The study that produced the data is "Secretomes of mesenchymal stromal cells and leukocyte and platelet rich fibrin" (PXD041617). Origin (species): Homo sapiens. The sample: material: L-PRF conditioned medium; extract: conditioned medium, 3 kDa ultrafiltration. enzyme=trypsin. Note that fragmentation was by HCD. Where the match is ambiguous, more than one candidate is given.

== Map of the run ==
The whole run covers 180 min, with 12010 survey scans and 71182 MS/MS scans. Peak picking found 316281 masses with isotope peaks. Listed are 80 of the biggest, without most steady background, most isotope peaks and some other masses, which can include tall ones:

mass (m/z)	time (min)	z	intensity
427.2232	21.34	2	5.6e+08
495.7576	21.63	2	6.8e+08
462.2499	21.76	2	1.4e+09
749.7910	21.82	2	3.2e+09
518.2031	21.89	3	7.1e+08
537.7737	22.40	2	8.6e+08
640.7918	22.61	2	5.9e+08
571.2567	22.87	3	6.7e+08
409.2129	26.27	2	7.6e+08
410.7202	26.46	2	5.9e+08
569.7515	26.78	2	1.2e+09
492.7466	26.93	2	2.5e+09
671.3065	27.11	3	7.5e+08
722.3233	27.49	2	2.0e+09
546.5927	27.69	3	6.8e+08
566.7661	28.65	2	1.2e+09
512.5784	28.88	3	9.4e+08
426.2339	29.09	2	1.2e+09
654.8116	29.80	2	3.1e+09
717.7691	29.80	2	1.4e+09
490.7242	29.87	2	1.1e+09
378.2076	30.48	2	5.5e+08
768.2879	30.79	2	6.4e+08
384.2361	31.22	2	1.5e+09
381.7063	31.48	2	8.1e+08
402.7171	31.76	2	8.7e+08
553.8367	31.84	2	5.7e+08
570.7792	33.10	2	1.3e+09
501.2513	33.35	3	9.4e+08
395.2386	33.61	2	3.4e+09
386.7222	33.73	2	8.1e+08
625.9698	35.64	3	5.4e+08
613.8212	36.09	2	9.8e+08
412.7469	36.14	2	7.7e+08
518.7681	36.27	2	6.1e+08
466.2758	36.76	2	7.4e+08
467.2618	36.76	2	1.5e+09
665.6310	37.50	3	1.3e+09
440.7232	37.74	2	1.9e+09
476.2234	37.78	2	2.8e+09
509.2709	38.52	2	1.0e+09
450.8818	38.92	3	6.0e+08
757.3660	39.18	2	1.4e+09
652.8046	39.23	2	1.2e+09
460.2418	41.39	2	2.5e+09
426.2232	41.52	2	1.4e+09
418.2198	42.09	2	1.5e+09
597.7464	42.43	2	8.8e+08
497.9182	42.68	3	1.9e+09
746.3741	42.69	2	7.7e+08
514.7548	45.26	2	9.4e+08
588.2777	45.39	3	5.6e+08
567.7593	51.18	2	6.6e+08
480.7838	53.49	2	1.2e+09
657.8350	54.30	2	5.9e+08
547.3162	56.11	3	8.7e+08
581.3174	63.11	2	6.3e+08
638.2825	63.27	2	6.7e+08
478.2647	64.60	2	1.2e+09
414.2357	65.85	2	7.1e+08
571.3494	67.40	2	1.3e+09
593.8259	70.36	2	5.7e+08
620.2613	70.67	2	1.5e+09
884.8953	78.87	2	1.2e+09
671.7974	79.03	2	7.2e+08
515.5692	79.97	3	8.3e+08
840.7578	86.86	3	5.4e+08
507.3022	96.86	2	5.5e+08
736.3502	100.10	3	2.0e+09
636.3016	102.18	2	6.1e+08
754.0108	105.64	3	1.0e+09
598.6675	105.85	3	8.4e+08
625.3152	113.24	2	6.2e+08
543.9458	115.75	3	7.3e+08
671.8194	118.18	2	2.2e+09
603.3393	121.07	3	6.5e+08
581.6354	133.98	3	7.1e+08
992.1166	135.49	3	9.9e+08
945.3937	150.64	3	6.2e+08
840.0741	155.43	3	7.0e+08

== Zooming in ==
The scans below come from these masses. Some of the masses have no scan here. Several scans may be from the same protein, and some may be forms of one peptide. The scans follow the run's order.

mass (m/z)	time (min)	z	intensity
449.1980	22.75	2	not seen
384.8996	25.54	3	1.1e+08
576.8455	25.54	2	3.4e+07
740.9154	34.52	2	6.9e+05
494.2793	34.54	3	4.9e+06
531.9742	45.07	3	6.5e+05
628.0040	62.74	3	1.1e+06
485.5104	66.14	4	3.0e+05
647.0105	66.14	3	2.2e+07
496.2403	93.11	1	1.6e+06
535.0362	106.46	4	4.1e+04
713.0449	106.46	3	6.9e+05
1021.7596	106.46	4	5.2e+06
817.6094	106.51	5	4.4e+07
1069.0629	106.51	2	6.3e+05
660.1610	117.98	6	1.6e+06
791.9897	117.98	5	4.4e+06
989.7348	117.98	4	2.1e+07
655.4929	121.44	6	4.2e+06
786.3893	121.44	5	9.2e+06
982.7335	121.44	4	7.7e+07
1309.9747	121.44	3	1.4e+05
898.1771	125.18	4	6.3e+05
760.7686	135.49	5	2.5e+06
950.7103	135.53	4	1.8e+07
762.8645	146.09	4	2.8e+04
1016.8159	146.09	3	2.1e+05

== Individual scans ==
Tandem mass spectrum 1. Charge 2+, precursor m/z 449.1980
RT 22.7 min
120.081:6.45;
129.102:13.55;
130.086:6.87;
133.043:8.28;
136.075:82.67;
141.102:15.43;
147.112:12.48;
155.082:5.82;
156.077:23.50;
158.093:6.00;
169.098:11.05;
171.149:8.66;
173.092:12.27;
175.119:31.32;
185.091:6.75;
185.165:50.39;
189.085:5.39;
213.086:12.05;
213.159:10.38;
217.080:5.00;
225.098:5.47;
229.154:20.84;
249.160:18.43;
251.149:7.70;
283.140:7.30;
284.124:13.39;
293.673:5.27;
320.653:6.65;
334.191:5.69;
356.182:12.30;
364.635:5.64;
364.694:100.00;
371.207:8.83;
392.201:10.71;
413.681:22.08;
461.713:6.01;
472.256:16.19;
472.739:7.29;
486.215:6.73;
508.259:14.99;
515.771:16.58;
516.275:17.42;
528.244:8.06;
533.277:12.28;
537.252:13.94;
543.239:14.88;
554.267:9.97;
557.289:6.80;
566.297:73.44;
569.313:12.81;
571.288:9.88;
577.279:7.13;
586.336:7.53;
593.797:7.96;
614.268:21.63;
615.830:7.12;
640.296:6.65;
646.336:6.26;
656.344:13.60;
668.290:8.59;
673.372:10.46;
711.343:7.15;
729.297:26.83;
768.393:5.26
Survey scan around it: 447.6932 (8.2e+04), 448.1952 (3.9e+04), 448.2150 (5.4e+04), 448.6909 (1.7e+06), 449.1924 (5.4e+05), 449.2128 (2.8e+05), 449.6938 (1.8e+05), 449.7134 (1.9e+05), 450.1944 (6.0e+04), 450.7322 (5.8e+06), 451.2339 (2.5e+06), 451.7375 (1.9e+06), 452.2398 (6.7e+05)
Matches:
1) APDAGGC[+57.0215]LH [confident, 99%]
Peak labels:
156.077  y1+
486.215  y4+
543.239  y5+
614.268  y6+
729.297  y7+
413.681  y8++
169.098  b2+
284.124  b3+
251.149  y2-H2O+
141.102  a2+
133.043  C(cam) immonium

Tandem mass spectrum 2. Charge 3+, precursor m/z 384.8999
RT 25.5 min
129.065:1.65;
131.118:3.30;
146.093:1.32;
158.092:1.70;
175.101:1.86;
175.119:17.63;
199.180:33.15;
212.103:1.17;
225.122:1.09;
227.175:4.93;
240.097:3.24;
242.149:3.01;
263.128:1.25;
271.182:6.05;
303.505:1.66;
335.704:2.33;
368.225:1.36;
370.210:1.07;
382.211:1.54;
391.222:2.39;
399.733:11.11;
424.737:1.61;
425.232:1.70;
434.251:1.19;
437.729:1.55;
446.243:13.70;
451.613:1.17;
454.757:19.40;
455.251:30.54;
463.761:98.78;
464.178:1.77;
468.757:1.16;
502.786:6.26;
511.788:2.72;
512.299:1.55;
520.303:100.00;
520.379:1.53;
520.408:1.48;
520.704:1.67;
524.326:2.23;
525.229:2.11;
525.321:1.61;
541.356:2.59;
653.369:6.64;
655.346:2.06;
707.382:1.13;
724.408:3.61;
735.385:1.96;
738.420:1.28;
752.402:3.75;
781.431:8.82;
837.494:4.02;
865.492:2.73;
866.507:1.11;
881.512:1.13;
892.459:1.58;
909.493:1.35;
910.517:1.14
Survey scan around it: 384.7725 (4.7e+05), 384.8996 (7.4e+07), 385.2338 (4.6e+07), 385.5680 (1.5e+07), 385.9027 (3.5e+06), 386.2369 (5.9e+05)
Matches:
1) LLQQERPIR [confident, 99%]
Peak labels:
175.119  y1+
541.356  y4+
271.182  y4++
335.704  y5++
399.733  y6++
463.761  y7++
520.303  y8++
227.175  b2+
865.492  b7+
158.092  y1-NH3+
368.225  y3-NH3+
524.326  y4-NH3+
653.369  y5-NH3+
781.431  y6-NH3+
391.222  y6-NH3++
909.493  y7-NH3+
454.757  y7-H2O++
455.251  y7-NH3++
511.788  y8-NH3++
424.737  b7-NH3++
199.180  a2+
837.494  a7+
242.149  internal LQ
370.210  internal LQQ

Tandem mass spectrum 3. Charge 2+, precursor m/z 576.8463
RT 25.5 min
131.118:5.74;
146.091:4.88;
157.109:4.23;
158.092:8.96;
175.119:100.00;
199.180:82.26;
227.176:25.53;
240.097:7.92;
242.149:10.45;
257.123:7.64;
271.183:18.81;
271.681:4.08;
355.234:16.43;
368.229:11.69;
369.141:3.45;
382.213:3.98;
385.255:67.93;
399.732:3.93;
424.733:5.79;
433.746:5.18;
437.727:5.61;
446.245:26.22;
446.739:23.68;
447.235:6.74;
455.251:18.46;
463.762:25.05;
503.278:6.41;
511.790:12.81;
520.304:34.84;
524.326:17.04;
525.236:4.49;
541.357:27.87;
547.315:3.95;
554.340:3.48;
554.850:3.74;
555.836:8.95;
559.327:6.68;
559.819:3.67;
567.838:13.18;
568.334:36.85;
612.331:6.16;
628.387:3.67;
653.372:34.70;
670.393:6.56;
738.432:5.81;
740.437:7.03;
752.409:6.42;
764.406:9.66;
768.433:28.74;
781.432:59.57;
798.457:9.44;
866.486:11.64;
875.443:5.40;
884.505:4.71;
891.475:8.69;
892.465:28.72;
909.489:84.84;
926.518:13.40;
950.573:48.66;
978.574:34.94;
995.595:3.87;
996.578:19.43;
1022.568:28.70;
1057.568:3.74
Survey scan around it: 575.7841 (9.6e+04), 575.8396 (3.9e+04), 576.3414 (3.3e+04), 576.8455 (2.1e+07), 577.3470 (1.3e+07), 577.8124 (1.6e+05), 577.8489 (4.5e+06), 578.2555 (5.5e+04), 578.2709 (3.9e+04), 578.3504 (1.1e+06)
Same neutral mass as scan 2, in a different charge state and at about the same time. Recurring here: scan 2's b2+, y1+, y4+, y4++, y6++, y7++ and y8++.
Matches:
1) LLQQERPIR [confident, 99%]
Peak labels:
175.119  y1+
385.255  y3+
541.357  y4+
271.183  y4++
670.393  y5+
798.457  y6+
399.732  y6++
926.518  y7+
463.762  y7++
520.304  y8++
227.176  b2+
355.234  b3+
612.331  b5+
768.433  b6+
978.574  b8+
157.109  y1-H2O+
158.092  y1-NH3+
368.229  y3-NH3+
524.326  y4-NH3+
653.372  y5-NH3+
781.432  y6-NH3+
909.489  y7-NH3+
455.251  y7-NH3++
1022.568  y8-NH3+
511.790  y8-NH3++
424.733  b7-NH3++
199.180  a2+
740.437  a6+
950.573  a8+
567.838  precursor-H2O++
568.334  precursor-NH3++
242.149  internal LQ
257.123  internal QQ

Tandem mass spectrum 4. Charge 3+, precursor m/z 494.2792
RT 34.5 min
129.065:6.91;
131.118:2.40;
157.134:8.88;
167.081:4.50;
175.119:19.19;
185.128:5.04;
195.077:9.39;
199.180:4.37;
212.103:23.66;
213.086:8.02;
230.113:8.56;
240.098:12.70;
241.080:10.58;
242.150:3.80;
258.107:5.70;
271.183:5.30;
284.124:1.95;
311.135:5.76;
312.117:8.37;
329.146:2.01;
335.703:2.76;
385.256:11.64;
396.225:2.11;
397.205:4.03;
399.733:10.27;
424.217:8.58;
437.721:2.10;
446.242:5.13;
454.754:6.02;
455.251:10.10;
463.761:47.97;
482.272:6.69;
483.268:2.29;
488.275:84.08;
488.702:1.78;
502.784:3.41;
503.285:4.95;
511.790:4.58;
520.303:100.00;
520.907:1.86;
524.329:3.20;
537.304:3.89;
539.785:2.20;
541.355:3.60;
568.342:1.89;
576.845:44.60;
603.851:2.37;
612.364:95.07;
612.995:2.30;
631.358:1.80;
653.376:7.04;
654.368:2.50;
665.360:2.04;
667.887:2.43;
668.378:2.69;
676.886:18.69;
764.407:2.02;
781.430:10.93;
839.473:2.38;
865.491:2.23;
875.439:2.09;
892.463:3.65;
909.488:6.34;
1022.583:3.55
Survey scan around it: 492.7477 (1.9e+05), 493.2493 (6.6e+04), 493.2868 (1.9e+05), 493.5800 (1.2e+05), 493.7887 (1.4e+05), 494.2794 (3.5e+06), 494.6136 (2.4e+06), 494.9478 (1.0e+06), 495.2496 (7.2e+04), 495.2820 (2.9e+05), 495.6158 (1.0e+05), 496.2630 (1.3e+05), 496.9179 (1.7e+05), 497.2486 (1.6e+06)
Compared with scan 3, this peptide measures about 328.14 Da heavier. Recurring here: scan 3's y1+, y3+, y4+, y4++, y6++, y7++ and y8++.
Matches:
1) QEALLQQERPIR [confident, 99%]
Peak labels:
175.119  y1+
385.256  y3+
541.355  y4+
271.183  y4++
335.703  y5++
399.733  y6++
463.761  y7++
520.303  y8++
576.845  y9++
612.364  y10++
676.886  y11++
258.107  b2+
329.146  b3+
524.329  y4-NH3+
653.376  y5-NH3+
781.430  y6-NH3+
909.488  y7-NH3+
454.754  y7-H2O++
455.251  y7-NH3++
511.790  y8-NH3++
603.851  y10-NH3++
667.887  y11-H2O++
668.378  y11-NH3++
240.098  b2-H2O+
241.080  b2-NH3+
311.135  b3-H2O+
312.117  b3-NH3+
424.217  b4-H2O+
537.304  b5-H2O+
665.360  b6-H2O+
539.785  b9-H2O++
230.113  a2+
488.275  precursor-H2O+++
157.134  internal AL-CO
185.128  internal AL
242.150  internal LQ

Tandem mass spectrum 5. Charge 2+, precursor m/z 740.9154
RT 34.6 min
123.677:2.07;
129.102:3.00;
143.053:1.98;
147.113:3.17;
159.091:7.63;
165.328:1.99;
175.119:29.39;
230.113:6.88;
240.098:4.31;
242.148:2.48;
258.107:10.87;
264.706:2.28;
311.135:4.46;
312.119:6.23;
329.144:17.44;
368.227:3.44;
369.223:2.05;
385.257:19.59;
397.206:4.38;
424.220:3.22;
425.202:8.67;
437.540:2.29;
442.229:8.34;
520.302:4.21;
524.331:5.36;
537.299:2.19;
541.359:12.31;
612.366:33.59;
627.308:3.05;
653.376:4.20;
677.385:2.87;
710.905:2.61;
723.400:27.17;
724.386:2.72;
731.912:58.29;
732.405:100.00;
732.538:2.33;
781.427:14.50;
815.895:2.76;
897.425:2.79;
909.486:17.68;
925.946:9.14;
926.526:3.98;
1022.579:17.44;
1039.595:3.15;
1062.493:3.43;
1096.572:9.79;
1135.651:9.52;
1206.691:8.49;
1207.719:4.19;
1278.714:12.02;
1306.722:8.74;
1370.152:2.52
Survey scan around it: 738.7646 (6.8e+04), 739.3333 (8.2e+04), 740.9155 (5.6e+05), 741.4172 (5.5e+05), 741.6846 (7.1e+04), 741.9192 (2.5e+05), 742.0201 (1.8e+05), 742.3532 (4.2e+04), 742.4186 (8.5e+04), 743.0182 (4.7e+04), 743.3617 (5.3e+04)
Same neutral mass as scan 4, at another charge and at about the same time. Recurring here: scan 4's b2+, b3+, y1+, y3+, y4+, y8++ and y10++.
Matches:
1) QEALLQQERPIR [confident, 99%]
Peak labels:
175.119  y1+
385.257  y3+
541.359  y4+
926.526  y7+
1039.595  y8+
520.302  y8++
612.366  y10++
258.107  b2+
329.144  b3+
442.229  b4+
1096.572  b9+
1306.722  b11+
368.227  y3-NH3+
524.331  y4-NH3+
653.376  y5-NH3+
781.427  y6-NH3+
909.486  y7-NH3+
1022.579  y8-NH3+
1135.651  y9-NH3+
1206.691  y10-NH3+
240.098  b2-H2O+
311.135  b3-H2O+
312.119  b3-NH3+
424.220  b4-H2O+
425.202  b4-NH3+
537.299  b5-H2O+
230.113  a2+
1278.714  a11+
731.912  precursor-H2O++
732.405  precursor-NH3++
242.148  internal LQ

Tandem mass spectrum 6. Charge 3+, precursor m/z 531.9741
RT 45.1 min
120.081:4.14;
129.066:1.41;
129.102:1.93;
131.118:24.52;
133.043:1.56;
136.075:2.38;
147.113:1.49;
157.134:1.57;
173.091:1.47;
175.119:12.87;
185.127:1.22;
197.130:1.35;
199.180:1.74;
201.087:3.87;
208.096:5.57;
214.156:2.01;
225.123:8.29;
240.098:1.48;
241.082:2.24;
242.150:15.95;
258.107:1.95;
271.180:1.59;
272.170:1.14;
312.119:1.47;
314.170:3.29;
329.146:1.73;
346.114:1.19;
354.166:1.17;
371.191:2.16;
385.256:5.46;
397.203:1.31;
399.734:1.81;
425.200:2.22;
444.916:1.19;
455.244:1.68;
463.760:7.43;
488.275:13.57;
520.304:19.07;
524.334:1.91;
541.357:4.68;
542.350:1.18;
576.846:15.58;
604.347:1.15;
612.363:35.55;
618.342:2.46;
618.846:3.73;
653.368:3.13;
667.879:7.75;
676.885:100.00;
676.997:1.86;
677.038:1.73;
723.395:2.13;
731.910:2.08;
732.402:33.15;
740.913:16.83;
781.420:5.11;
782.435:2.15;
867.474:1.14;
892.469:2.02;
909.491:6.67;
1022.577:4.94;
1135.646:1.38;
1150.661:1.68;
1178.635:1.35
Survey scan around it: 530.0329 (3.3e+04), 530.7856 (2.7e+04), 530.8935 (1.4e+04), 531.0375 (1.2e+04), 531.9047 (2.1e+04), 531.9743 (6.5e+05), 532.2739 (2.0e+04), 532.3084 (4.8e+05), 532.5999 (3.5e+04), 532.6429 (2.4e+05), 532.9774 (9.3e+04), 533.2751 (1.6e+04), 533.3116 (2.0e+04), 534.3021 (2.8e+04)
Compared with scan 5, this peptide measures about 113.08 Da heavier. Recurring here: that scan's y1+, y3+, y4+, y8++ and y10++. Moved by the same mass: that scan's b2+ to 371.191 (b3+ here).
Matches:
1) LQEALLQQERPIR [confident, 99%]
Peak labels:
175.119  y1+
385.256  y3+
541.357  y4+
271.180  y4++
399.734  y6++
463.760  y7++
520.304  y8++
576.846  y9++
612.363  y10++
676.885  y11++
740.913  y12++
242.150  b2+
371.191  b3+
524.334  y4-NH3+
653.368  y5-NH3+
909.491  y7-NH3+
455.244  y7-NH3++
1022.577  y8-NH3+
667.879  y11-H2O++
731.910  y12-H2O++
732.402  y12-NH3++
225.123  b2-NH3+
354.166  b3-NH3+
425.200  b4-NH3+
214.156  a2+
157.134  internal AL-CO
173.091  internal EA-CO
185.127  internal AL
201.087  internal EA
240.098  internal QE-H2O
258.107  internal QE
314.170  internal EAL
329.146  internal QEA

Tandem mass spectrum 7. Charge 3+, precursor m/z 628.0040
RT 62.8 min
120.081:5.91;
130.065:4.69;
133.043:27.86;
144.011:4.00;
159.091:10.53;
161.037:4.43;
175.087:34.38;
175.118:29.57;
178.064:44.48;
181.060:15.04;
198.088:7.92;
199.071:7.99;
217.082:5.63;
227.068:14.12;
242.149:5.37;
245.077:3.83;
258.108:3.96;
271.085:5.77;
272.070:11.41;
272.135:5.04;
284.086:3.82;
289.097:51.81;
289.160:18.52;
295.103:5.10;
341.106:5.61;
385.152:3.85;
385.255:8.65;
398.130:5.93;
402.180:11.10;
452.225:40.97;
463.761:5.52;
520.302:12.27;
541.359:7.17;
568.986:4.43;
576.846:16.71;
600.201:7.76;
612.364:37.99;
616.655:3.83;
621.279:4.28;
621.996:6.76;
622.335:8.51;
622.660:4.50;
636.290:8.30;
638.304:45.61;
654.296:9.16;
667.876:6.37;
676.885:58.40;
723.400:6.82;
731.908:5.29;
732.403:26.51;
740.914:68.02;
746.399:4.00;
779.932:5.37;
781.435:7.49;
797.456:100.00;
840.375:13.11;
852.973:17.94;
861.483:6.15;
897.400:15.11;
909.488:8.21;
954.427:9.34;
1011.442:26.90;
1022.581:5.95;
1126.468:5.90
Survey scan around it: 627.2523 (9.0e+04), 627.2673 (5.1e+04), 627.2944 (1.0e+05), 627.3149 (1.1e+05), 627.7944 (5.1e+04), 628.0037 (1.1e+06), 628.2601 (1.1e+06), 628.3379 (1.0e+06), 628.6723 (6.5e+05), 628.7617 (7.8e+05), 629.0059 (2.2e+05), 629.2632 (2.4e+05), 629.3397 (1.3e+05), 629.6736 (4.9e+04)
Relative to scan 6, the neutral mass is about 288.09 Da heavier. The peaks in common include that scan's y3+, y4+, y7++, y8++, y9++, y10++, y11++ and y12++.
Matches:
1) C[+57.0215]QLQEALLQQERPIR [confident, 99%]
Peak labels:
175.118  y1+
385.255  y3+
541.359  y4+
463.761  y7++
520.302  y8++
576.846  y9++
612.364  y10++
676.885  y11++
740.914  y12++
797.456  y13++
861.483  y14++
289.097  b2+
402.180  b3+
781.435  y6-NH3+
909.488  y7-NH3+
1022.581  y8-NH3+
667.876  y11-H2O++
731.908  y12-H2O++
732.403  y12-NH3++
852.973  y14-NH3++
271.085  b2-H2O+
272.070  b2-NH3+
385.152  b3-NH3+
133.043  a1+
621.996  precursor-H2O+++
242.149  internal QL
258.108  internal QE
622.335  precursor-H2O+++ 13C

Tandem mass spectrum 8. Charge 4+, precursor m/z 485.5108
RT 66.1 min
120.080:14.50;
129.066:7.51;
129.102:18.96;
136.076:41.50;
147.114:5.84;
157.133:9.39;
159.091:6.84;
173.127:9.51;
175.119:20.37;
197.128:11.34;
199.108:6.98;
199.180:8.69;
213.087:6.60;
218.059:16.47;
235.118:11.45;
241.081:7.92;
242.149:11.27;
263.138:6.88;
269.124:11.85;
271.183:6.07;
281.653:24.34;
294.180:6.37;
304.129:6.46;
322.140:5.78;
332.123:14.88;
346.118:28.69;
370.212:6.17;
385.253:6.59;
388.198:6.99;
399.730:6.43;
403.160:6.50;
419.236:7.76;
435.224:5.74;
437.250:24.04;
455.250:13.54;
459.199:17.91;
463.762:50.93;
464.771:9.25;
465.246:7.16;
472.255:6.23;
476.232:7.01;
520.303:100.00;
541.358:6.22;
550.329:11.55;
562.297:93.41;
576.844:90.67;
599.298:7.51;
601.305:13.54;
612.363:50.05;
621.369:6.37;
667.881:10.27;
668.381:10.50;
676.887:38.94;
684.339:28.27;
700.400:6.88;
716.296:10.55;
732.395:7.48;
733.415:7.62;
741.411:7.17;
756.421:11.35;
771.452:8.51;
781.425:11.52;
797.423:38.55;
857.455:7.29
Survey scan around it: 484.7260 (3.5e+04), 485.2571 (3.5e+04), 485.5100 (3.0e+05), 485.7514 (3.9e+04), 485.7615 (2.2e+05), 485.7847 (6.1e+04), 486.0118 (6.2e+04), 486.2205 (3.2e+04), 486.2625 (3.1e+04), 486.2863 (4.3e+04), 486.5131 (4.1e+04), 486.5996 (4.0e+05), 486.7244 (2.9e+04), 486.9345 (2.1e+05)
Against scan 7, the neutral mass is about 57.02 Da heavier. Recurring here: that scan's y1+, y3+, y4+, y7++, y8++, y9++, y10++ and y11++. Shifted by that mass: that scan's b2+ to 346.118 (b3+ here), b3+ to 459.199 (b4+ here).
Matches:
1) GC[+57.0215]QLQEALLQQERPIR [confident, 99%]
Peak labels:
175.119  y1+
385.253  y3+
541.358  y4+
271.183  y4++
399.730  y6++
463.762  y7++
520.303  y8++
576.844  y9++
612.363  y10++
676.887  y11++
218.059  b2+
346.118  b3+
459.199  b4+
716.296  b6+
781.425  y6-NH3+
455.250  y7-NH3++
667.881  y11-H2O++
668.381  y11-NH3++
732.395  y12-NH3++
242.149  internal QL

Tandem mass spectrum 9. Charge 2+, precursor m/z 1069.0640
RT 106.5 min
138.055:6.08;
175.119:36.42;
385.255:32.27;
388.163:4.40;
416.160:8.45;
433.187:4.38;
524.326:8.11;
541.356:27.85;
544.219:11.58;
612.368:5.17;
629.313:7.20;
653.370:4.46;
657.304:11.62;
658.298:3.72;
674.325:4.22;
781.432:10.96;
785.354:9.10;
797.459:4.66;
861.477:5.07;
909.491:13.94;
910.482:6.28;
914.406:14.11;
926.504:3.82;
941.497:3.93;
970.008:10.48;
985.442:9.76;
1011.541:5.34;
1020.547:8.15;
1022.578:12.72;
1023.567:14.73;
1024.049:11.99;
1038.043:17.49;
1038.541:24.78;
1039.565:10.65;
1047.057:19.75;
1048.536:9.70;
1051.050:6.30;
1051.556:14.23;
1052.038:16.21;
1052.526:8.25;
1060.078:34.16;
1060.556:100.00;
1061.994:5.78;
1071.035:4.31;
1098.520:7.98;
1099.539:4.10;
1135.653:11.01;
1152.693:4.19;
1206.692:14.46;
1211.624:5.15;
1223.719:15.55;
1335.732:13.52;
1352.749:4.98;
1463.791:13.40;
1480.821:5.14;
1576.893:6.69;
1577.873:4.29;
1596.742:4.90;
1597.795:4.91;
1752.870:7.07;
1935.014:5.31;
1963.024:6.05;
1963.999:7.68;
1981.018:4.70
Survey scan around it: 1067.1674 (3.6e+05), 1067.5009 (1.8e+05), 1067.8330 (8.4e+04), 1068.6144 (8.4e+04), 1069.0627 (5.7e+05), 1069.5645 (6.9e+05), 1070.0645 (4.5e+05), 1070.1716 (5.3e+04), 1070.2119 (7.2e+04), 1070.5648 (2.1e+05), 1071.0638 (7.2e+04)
Compared with scan 8, the neutral mass is about 198.10 Da heavier. Recurring here: scan 8's y1+, y3+, y4+ and y10++. Shifted by that mass: that scan's b2+ to 416.160 (b4+ here), b3+ to 544.219 (b5+ here), b4+ to 657.304 (b6+ here), b6+ to 914.406 (b8+ here).
Matches:
1) PTGC[+57.0215]QLQEALLQQERPIR [confident, 99%]
Peak labels:
175.119  y1+
385.255  y3+
541.356  y4+
926.504  y7+
1152.693  y9+
1223.719  y10+
612.368  y10++
1352.749  y11+
1480.821  y12+
797.459  y13++
861.477  y14++
941.497  y15++
970.008  y16++
1020.547  y17++
416.160  b4+
544.219  b5+
657.304  b6+
785.354  b7+
914.406  b8+
985.442  b9+
1098.520  b10+
1211.624  b11+
1596.742  b14+
1752.870  b15+
1963.024  b17+
524.326  y4-NH3+
653.370  y5-NH3+
781.432  y6-NH3+
909.491  y7-NH3+
1022.578  y8-NH3+
1135.653  y9-NH3+
1206.692  y10-NH3+
1335.732  y11-NH3+
1463.791  y12-NH3+
1576.893  y13-NH3+
1011.541  y17-H2O++
388.163  a4+
1935.014  a17+
1060.078  precursor-H2O++
1060.556  precursor-NH3++

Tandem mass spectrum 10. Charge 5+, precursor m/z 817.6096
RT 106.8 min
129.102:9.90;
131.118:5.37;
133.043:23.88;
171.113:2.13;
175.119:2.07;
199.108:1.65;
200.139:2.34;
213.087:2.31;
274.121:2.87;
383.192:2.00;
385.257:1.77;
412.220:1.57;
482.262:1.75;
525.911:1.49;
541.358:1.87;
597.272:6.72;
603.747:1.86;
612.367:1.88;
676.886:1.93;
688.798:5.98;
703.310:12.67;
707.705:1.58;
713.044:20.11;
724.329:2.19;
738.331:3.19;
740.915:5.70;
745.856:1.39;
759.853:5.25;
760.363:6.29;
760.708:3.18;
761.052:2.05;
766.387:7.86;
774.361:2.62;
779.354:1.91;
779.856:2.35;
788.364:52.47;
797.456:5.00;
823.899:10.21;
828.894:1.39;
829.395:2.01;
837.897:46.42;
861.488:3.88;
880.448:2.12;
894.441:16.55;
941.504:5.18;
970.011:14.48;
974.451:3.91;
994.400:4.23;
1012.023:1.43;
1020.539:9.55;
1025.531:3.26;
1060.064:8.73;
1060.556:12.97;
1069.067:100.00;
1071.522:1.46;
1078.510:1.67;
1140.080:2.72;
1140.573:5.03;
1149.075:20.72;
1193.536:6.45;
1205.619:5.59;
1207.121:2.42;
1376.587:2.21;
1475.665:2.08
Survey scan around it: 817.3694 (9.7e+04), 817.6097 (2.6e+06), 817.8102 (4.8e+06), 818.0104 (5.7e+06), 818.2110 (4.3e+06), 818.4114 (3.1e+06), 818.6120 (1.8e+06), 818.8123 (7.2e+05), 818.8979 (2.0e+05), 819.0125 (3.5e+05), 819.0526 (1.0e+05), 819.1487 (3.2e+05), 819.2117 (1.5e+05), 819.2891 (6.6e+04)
Relative to scan 9, this peptide measures about 1946.90 Da heavier. The two peak together, so the shorter may have broken off the longer in the ion source. Shared peaks include scan 9's y3+, y4+, y10++, y13++, y14++, y15++, y16++ and y17++.
Matches:
1) KAPDAGGC[+57.0215]LHADPDLGVLC[+57.0215]PTGC[+57.0215]QLQEALLQQERPIR [confident, 99%]
Peak labels:
175.119  y1+
385.257  y3+
541.358  y4+
612.367  y10++
676.886  y11++
740.915  y12++
797.456  y13++
861.488  y14++
941.504  y15++
970.011  y16++
1020.539  y17++
1069.067  y18++
713.044  y18+++
1149.075  y19++
766.387  y19+++
1205.619  y20++
200.139  b2+
412.220  b4+
1078.510  b11+
1193.536  b12+
597.272  b12++
703.310  b14++
759.853  b15++
788.364  b16++
525.911  b16+++
837.897  b17++
894.441  b18++
974.451  b19++
1012.023  y17-NH3++
1060.064  y18-H2O++
1060.556  y18-NH3++
1140.080  y19-H2O++
1140.573  y19-NH3++
779.354  b16-H2O++
779.856  b16-NH3++
828.894  b17-H2O++
171.113  internal LG
199.108  internal PT
213.087  internal PD
274.121  internal C[+57.0215]L
383.192  internal PDLG
482.262  internal PDLGV
133.043  C(cam) immonium
829.395  b17-H2O++ 13C

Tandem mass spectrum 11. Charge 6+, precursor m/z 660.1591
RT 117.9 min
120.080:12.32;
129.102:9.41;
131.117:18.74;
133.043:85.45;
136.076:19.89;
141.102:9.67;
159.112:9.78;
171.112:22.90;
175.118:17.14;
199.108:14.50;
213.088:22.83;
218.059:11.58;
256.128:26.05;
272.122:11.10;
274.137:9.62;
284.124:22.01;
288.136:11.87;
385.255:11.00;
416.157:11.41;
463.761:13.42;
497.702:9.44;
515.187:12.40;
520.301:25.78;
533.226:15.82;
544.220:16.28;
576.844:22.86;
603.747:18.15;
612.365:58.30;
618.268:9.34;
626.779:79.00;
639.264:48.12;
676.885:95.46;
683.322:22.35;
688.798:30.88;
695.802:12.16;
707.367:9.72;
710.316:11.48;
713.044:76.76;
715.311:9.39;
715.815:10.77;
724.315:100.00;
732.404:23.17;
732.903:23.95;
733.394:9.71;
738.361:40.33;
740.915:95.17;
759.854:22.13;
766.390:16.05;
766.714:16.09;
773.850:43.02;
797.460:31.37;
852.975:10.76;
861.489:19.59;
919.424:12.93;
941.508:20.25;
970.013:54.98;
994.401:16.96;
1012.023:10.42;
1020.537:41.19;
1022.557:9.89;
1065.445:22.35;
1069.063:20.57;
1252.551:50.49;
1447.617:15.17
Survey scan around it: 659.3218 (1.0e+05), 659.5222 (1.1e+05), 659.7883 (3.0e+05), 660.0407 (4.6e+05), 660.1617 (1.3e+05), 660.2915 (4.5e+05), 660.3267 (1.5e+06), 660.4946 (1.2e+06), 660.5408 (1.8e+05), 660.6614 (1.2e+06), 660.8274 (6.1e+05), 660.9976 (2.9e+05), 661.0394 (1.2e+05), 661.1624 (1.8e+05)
Relative to scan 10, the neutral mass is about 128.10 Da lighter. The peaks in common include that scan's y13++, y14++, y15++, y16++, y17++, y18++, y18+++ and y19+++. Shifted by that mass, divided by the ion's charge: that scan's b4+ to 284.124 (b3+ here), b12+ to 1065.445 (b11+ here), b12++ to 533.226 (b11++ here), b14++ to 639.264 (b13++ here), b15++ to 695.802 (b14++ here).
Matches:
1) APDAGGC[+57.0215]LHADPDLGVLC[+57.0215]PTGC[+57.0215]QLQEALLQQERPIR [confident, 99%]
Peak labels:
175.118  y1+
385.255  y3+
463.761  y7++
520.301  y8++
576.844  y9++
612.365  y10++
676.885  y11++
740.915  y12++
797.460  y13++
861.489  y14++
941.508  y15++
970.013  y16++
1020.537  y17++
1069.063  y18++
713.044  y18+++
766.390  y19+++
284.124  b3+
1065.445  b11+
533.226  b11++
639.264  b13++
695.802  b14++
1447.617  b15+
724.315  b15++
773.850  b16++
732.404  y12-NH3++
852.975  y14-NH3++
1012.023  y17-NH3++
715.311  b15-H2O++
141.102  a2+
256.128  a3+
171.112  internal LG
199.108  internal PT
213.088  internal PD
218.059  internal GC[+57.0215]
416.157  internal C[+57.0215]PTG
544.220  internal PTGC[+57.0215]Q
133.043  C(cam) immonium
715.815  b15-H2O++ 13C
732.903  y12-NH3++ 13C

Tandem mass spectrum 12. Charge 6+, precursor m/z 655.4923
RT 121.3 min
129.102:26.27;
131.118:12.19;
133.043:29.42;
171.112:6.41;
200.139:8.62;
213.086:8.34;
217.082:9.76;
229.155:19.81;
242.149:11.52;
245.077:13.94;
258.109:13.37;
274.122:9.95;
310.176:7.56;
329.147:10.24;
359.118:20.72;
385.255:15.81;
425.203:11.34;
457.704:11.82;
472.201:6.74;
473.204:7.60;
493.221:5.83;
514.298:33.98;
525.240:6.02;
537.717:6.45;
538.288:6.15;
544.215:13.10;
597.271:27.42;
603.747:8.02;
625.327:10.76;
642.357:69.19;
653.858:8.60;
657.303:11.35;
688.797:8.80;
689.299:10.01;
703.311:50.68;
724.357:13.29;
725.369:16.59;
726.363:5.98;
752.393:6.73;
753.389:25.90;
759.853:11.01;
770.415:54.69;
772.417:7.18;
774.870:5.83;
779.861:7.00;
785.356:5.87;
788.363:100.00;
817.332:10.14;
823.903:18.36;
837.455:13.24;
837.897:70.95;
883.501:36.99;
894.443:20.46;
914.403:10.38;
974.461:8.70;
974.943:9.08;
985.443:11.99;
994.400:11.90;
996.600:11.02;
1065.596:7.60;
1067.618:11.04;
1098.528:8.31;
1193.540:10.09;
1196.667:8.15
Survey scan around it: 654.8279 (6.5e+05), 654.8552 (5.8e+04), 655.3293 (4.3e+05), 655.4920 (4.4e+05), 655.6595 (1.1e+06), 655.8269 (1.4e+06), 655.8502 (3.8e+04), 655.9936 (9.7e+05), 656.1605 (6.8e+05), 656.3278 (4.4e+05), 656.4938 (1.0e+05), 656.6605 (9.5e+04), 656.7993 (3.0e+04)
Compared with scan 10, the neutral mass is about 156.10 Da lighter. Shared peaks include that scan's b12+, b12++, b14++, b15++, b16++, b17++, b18++ and b19++. Shifted by that mass: that scan's y3+ to 229.155 (y2+ here), y4+ to 385.255 (y3+ here).
Matches:
1) KAPDAGGC[+57.0215]LHADPDLGVLC[+57.0215]PTGC[+57.0215]QLQEALLQQERPI [probable, 90%]
Peak labels:
229.155  y2+
385.255  y3+
514.298  y4+
642.357  y5+
770.415  y6+
883.501  y7+
1067.618  y9+
1196.667  y10+
200.139  b2+
1193.540  b12+
597.271  b12++
703.311  b14++
759.853  b15++
788.363  b16++
837.897  b17++
894.443  b18++
974.461  b19++
625.327  y5-NH3+
753.389  y6-NH3+
653.858  y11-H2O++
171.112  internal LG
213.086  internal PD
242.149  internal QL
258.109  internal QE
274.122  internal C[+57.0215]L
329.147  internal QEA
544.215  internal PTGC[+57.0215]Q
657.303  internal PTGC[+57.0215]QL
133.043  C(cam) immonium

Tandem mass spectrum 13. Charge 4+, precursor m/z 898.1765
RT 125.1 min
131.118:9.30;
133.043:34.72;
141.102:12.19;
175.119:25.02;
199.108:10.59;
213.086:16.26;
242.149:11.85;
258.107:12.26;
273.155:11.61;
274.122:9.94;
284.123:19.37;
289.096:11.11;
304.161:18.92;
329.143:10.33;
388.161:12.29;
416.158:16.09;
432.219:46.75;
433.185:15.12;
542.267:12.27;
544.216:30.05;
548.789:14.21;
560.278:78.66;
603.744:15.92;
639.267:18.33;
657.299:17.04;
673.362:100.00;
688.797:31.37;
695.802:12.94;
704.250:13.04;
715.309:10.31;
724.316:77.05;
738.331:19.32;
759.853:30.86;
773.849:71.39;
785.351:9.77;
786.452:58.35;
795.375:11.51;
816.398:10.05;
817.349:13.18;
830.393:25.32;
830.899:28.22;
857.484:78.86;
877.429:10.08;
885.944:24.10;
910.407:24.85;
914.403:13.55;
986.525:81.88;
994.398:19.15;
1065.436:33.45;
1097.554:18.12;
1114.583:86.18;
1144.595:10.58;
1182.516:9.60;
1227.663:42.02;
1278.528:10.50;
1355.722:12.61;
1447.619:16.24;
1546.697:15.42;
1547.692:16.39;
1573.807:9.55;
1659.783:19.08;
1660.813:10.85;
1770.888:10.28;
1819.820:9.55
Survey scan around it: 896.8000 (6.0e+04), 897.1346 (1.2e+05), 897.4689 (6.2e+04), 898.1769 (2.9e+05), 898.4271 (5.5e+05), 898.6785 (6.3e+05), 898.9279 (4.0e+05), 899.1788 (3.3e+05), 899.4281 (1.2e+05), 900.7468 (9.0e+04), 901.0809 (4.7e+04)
Relative to scan 11, this peptide measures about 366.23 Da lighter. The peaks in common include scan 11's b3+, b11+, b13++, b14++, b15+, b15++, b16++ and y1+. Shifted by that mass, divided by the ion's charge: scan 11's y18++ to 885.944 (y15++ here).
Matches:
1) APDAGGC[+57.0215]LHADPDLGVLC[+57.0215]PTGC[+57.0215]QLQEALLQQER [confident, 99%]
Peak labels:
175.119  y1+
304.161  y2+
432.219  y3+
560.278  y4+
673.362  y5+
786.452  y6+
857.484  y7+
986.525  y8+
1114.583  y9+
1227.663  y10+
1355.722  y11+
1770.888  y15+
885.944  y15++
284.123  b3+
1065.436  b11+
639.267  b13++
695.802  b14++
1447.619  b15+
724.316  b15++
1546.697  b16+
773.849  b16++
1659.783  b17+
830.393  b17++
1819.820  b18+
910.407  b18++
542.267  y4-H2O+
1097.554  y9-NH3+
548.789  y9-H2O++
877.429  y15-NH3++
715.309  b15-H2O++
141.102  a2+
199.108  internal PT
213.086  internal PD
242.149  internal QL
258.107  internal QE
274.122  internal C[+57.0215]L
289.096  internal C[+57.0215]Q
329.143  internal QEA
416.158  internal C[+57.0215]PTG
544.216  internal PTGC[+57.0215]Q
657.299  internal PTGC[+57.0215]QL
133.043  C(cam) immonium
830.899  b17++ 13C
1547.692  b16+ 13C

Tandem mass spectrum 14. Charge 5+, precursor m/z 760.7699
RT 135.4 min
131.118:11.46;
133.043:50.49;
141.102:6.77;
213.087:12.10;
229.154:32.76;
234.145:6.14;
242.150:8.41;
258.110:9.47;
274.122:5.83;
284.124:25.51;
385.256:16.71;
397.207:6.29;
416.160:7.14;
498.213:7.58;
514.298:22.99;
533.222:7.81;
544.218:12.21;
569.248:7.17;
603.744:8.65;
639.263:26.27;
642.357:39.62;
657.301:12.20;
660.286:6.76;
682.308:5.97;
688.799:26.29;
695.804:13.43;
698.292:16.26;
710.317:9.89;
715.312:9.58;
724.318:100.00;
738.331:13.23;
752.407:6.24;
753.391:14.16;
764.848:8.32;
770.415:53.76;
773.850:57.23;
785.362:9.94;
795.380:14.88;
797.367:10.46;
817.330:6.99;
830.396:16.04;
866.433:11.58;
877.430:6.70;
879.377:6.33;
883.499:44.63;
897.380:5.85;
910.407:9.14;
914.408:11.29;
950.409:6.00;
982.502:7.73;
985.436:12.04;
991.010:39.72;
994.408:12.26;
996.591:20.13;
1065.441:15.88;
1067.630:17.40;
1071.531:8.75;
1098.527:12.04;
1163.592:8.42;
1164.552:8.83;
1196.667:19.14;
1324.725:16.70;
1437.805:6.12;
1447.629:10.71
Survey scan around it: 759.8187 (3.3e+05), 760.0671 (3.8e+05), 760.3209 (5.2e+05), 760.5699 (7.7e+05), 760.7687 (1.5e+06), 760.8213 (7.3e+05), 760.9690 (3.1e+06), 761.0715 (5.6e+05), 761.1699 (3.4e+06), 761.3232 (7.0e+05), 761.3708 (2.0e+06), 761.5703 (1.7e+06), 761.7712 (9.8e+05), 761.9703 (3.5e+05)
Compared with scan 12, the neutral mass is about 128.10 Da lighter. Shared peaks include that scan's y2+, y3+, y4+, y5+, y6+, y7+ and y10+. Moved by the same mass, divided by the ion's charge: scan 12's b12+ to 1065.441 (b11+ here), b12++ to 533.222 (b11++ here), b14++ to 639.263 (b13++ here), b15++ to 695.804 (b14++ here), b16++ to 724.318 (b15++ here).
Matches:
1) APDAGGC[+57.0215]LHADPDLGVLC[+57.0215]PTGC[+57.0215]QLQEALLQQERPI [confident, 99%]
Peak labels:
229.154  y2+
385.256  y3+
514.298  y4+
642.357  y5+
770.415  y6+
883.499  y7+
996.591  y8+
1196.667  y10+
1324.725  y11+
1437.805  y12+
991.010  y17++
284.124  b3+
879.377  b9+
950.409  b10+
1065.441  b11+
533.222  b11++
639.263  b13++
695.804  b14++
1447.629  b15+
724.318  b15++
773.850  b16++
830.396  b17++
910.407  b18++
752.407  y6-H2O+
753.391  y6-NH3+
982.502  y17-NH3++
715.312  b15-H2O++
764.848  b16-H2O++
141.102  a2+
213.087  internal PD
242.150  internal QL
258.110  internal QE
274.122  internal C[+57.0215]L
416.160  internal C[+57.0215]PTG
544.218  internal PTGC[+57.0215]Q
657.301  internal PTGC[+57.0215]QL
133.043  C(cam) immonium

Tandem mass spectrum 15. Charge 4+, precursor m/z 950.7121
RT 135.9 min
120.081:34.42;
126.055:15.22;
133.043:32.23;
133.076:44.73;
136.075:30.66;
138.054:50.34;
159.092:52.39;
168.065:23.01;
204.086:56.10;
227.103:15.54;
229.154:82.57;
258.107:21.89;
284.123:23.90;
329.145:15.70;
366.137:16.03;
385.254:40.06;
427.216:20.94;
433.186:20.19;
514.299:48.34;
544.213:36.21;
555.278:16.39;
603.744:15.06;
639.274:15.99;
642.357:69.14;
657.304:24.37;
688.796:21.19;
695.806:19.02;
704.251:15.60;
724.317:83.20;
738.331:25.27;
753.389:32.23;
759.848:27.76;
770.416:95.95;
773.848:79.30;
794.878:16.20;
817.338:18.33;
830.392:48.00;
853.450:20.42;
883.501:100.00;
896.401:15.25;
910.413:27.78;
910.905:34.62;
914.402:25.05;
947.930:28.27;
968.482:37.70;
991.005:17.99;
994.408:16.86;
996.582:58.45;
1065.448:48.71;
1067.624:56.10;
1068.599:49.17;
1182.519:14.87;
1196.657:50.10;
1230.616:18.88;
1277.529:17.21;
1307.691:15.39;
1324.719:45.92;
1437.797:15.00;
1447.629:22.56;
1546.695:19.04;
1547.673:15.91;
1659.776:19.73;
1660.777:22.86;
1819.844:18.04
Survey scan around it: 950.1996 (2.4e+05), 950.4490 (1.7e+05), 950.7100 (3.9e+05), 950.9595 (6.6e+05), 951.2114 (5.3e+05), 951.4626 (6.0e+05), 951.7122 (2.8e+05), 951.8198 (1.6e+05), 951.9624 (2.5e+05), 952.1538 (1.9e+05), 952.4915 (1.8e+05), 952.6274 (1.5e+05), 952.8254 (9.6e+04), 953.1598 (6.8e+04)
The same neutral mass as scan 14, in a different charge state and at about the same time. Shared peaks include that scan's y5+, y6+, y7+, y8+, y10+, y11+, y12+ and y17++.
Matches:
1) APDAGGC[+57.0215]LHADPDLGVLC[+57.0215]PTGC[+57.0215]QLQEALLQQERPI [confident, 99%]
Peak labels:
229.154  y2+
385.254  y3+
514.299  y4+
642.357  y5+
770.416  y6+
883.501  y7+
996.582  y8+
1067.624  y9+
1196.657  y10+
1324.719  y11+
1437.797  y12+
991.005  y17++
284.123  b3+
1065.448  b11+
1277.529  b13+
639.274  b13++
695.806  b14++
1447.629  b15+
724.317  b15++
1546.695  b16+
773.848  b16++
1659.776  b17+
830.392  b17++
910.413  b18++
753.389  y6-NH3+
1307.691  y11-NH3+
258.107  internal QE
329.145  internal QEA
657.304  internal PTGC[+57.0215]QL
133.043  C(cam) immonium
1660.777  b17+ 13C

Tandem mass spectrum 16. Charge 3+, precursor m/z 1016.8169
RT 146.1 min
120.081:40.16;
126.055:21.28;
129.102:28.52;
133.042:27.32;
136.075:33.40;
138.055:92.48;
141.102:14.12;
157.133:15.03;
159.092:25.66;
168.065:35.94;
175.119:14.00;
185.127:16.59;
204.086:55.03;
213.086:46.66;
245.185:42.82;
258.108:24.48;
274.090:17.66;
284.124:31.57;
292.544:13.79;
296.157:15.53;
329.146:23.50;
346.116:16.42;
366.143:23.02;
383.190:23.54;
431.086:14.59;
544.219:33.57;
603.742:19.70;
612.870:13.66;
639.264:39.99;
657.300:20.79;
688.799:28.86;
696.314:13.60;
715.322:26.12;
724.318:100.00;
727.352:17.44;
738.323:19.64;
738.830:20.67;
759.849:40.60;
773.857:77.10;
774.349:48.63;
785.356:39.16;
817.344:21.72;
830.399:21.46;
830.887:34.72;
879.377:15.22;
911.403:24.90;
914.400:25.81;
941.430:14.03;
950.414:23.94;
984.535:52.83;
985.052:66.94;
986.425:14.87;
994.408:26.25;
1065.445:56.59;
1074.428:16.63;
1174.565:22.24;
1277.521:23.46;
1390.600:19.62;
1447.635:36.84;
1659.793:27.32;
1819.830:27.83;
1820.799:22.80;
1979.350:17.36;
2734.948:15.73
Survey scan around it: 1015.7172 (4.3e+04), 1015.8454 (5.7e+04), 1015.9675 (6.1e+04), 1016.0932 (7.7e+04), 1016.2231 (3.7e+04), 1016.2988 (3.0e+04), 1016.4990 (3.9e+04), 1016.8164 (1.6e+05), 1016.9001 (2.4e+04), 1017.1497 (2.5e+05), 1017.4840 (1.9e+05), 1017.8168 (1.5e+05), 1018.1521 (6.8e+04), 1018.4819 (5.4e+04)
Relative to scan 13, this peptide measures about 541.25 Da lighter. Shared peaks include that scan's b11+, b13++, b15+, b15++, b16++, b17+, b17++ and b18+.
Matches:
1) APDAGGC[+57.0215]LHADPDLGVLC[+57.0215]PTGC[+57.0215]QLQEALL [probable, 90%]
Peak labels:
245.185  y2+
284.124  b3+
879.377  b9+
950.414  b10+
1065.445  b11+
1277.521  b13+
639.264  b13++
1390.600  b14+
1447.635  b15+
724.318  b15++
773.857  b16++
1659.793  b17+
830.399  b17++
1819.830  b18+
715.322  b15-H2O++
141.102  a2+
329.146  internal QEA
346.116  internal GC[+57.0215]Q
383.190  internal PDLG
544.219  internal PTGC[+57.0215]Q
657.300  internal PTGC[+57.0215]QL
133.042  C(cam) immonium

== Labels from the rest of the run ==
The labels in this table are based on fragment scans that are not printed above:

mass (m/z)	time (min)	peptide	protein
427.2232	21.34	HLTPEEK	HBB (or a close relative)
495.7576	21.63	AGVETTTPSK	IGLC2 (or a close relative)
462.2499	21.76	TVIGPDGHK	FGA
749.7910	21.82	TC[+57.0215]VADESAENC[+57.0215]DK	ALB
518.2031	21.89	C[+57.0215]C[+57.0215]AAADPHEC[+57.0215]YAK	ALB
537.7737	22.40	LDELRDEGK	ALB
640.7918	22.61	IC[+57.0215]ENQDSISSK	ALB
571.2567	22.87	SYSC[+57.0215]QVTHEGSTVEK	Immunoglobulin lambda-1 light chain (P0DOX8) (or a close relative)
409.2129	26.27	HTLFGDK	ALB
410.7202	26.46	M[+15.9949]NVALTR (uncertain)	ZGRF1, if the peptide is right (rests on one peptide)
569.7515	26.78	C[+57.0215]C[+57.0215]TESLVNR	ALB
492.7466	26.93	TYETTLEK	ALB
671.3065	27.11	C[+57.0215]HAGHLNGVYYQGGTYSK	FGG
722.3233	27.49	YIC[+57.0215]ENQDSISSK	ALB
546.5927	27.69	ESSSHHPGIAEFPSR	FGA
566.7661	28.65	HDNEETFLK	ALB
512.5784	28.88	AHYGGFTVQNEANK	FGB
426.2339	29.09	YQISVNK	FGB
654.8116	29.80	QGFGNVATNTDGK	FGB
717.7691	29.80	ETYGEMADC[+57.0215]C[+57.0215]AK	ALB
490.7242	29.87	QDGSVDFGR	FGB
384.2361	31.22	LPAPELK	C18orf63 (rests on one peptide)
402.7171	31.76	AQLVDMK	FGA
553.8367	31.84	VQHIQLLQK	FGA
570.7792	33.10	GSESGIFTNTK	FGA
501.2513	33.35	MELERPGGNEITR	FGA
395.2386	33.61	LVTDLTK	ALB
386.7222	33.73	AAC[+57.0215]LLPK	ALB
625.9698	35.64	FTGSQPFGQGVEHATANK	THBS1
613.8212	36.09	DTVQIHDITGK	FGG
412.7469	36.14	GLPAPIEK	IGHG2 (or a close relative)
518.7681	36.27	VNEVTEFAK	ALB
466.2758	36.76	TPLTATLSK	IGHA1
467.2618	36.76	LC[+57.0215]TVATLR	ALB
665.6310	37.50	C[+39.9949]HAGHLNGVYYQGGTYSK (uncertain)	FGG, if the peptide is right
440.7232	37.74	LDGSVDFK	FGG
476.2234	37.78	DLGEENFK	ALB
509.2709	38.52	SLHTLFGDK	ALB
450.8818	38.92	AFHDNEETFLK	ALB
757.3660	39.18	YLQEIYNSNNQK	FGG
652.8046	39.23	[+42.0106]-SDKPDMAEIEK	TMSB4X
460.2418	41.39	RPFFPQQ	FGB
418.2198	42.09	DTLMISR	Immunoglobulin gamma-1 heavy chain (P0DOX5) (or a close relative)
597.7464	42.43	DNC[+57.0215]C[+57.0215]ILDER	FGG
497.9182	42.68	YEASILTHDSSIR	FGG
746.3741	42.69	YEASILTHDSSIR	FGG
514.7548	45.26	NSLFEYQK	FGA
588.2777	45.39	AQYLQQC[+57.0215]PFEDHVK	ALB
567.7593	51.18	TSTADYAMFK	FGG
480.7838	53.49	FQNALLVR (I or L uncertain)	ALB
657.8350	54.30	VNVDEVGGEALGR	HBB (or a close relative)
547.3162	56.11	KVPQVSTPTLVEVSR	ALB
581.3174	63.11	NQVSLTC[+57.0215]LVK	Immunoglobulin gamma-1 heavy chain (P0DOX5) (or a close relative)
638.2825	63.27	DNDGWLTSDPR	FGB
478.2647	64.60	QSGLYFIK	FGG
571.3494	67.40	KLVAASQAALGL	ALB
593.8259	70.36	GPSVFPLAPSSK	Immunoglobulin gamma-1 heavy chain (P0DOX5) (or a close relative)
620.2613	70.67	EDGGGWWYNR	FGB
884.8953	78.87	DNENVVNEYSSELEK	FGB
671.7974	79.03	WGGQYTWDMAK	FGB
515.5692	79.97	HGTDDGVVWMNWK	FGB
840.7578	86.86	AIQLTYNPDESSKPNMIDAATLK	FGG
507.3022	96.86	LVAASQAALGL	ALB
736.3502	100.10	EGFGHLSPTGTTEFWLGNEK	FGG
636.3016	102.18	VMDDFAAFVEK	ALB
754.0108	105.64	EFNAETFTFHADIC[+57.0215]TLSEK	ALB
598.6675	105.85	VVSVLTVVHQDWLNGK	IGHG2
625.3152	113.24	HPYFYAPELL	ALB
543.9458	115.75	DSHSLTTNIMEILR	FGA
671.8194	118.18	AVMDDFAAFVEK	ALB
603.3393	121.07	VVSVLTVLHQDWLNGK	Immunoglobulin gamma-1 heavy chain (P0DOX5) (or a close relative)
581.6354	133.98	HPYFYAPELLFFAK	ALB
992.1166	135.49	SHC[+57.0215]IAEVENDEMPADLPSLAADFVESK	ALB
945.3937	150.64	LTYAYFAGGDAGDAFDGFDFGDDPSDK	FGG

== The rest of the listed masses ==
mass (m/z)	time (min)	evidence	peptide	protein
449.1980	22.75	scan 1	APDAGGC[+57.0215]LH	FGB
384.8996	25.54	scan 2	LLQQERPIR	FGB
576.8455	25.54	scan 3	LLQQERPIR	FGB
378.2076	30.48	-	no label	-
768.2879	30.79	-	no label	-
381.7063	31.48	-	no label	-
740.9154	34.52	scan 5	QEALLQQERPIR	FGB
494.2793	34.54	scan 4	QEALLQQERPIR	FGB
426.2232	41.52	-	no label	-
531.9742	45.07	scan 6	LQEALLQQERPIR	FGB
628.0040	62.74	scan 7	C[+57.0215]QLQEALLQQERPIR	FGB
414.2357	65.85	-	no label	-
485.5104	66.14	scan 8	GC[+57.0215]QLQEALLQQERPIR	FGB
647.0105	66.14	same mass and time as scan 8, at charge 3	GC[+57.0215]QLQEALLQQERPIR	FGB
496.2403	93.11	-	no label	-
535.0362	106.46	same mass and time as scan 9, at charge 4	PTGC[+57.0215]QLQEALLQQERPIR	FGB
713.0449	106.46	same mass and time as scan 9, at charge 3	PTGC[+57.0215]QLQEALLQQERPIR	FGB
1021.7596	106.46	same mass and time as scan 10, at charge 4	KAPDAGGC[+57.0215]LHADPDLGVLC[+57.0215]PTGC[+57.0215]QLQEALLQQERPIR	FGB
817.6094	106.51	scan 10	KAPDAGGC[+57.0215]LHADPDLGVLC[+57.0215]PTGC[+57.0215]QLQEALLQQERPIR	FGB
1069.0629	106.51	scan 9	PTGC[+57.0215]QLQEALLQQERPIR	FGB
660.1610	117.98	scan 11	APDAGGC[+57.0215]LHADPDLGVLC[+57.0215]PTGC[+57.0215]QLQEALLQQERPIR	FGB
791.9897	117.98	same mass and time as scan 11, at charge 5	APDAGGC[+57.0215]LHADPDLGVLC[+57.0215]PTGC[+57.0215]QLQEALLQQERPIR	FGB
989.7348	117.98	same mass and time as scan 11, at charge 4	APDAGGC[+57.0215]LHADPDLGVLC[+57.0215]PTGC[+57.0215]QLQEALLQQERPIR	FGB
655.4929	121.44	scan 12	KAPDAGGC[+57.0215]LHADPDLGVLC[+57.0215]PTGC[+57.0215]QLQEALLQQERPI	FGB
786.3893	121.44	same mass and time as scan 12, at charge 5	KAPDAGGC[+57.0215]LHADPDLGVLC[+57.0215]PTGC[+57.0215]QLQEALLQQERPI	FGB
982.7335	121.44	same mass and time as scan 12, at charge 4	KAPDAGGC[+57.0215]LHADPDLGVLC[+57.0215]PTGC[+57.0215]QLQEALLQQERPI	FGB
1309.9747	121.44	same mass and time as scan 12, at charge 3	KAPDAGGC[+57.0215]LHADPDLGVLC[+57.0215]PTGC[+57.0215]QLQEALLQQERPI	FGB
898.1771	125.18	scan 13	APDAGGC[+57.0215]LHADPDLGVLC[+57.0215]PTGC[+57.0215]QLQEALLQQER	FGB
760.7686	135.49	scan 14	APDAGGC[+57.0215]LHADPDLGVLC[+57.0215]PTGC[+57.0215]QLQEALLQQERPI	FGB
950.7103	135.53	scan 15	APDAGGC[+57.0215]LHADPDLGVLC[+57.0215]PTGC[+57.0215]QLQEALLQQERPI	FGB
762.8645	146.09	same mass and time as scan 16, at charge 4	APDAGGC[+57.0215]LHADPDLGVLC[+57.0215]PTGC[+57.0215]QLQEALL	FGB
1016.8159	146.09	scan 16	APDAGGC[+57.0215]LHADPDLGVLC[+57.0215]PTGC[+57.0215]QLQEALL	FGB
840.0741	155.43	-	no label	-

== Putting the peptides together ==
- Scans 1, 2, 3, 4, 5, 6, 7, 8, 9, 10, 11, 12, 13, 14, 15 and 16: 13 peptides of Fibrinogen beta chain (FGB, P02675). These scans cover residues 88-124 of its 491 residues.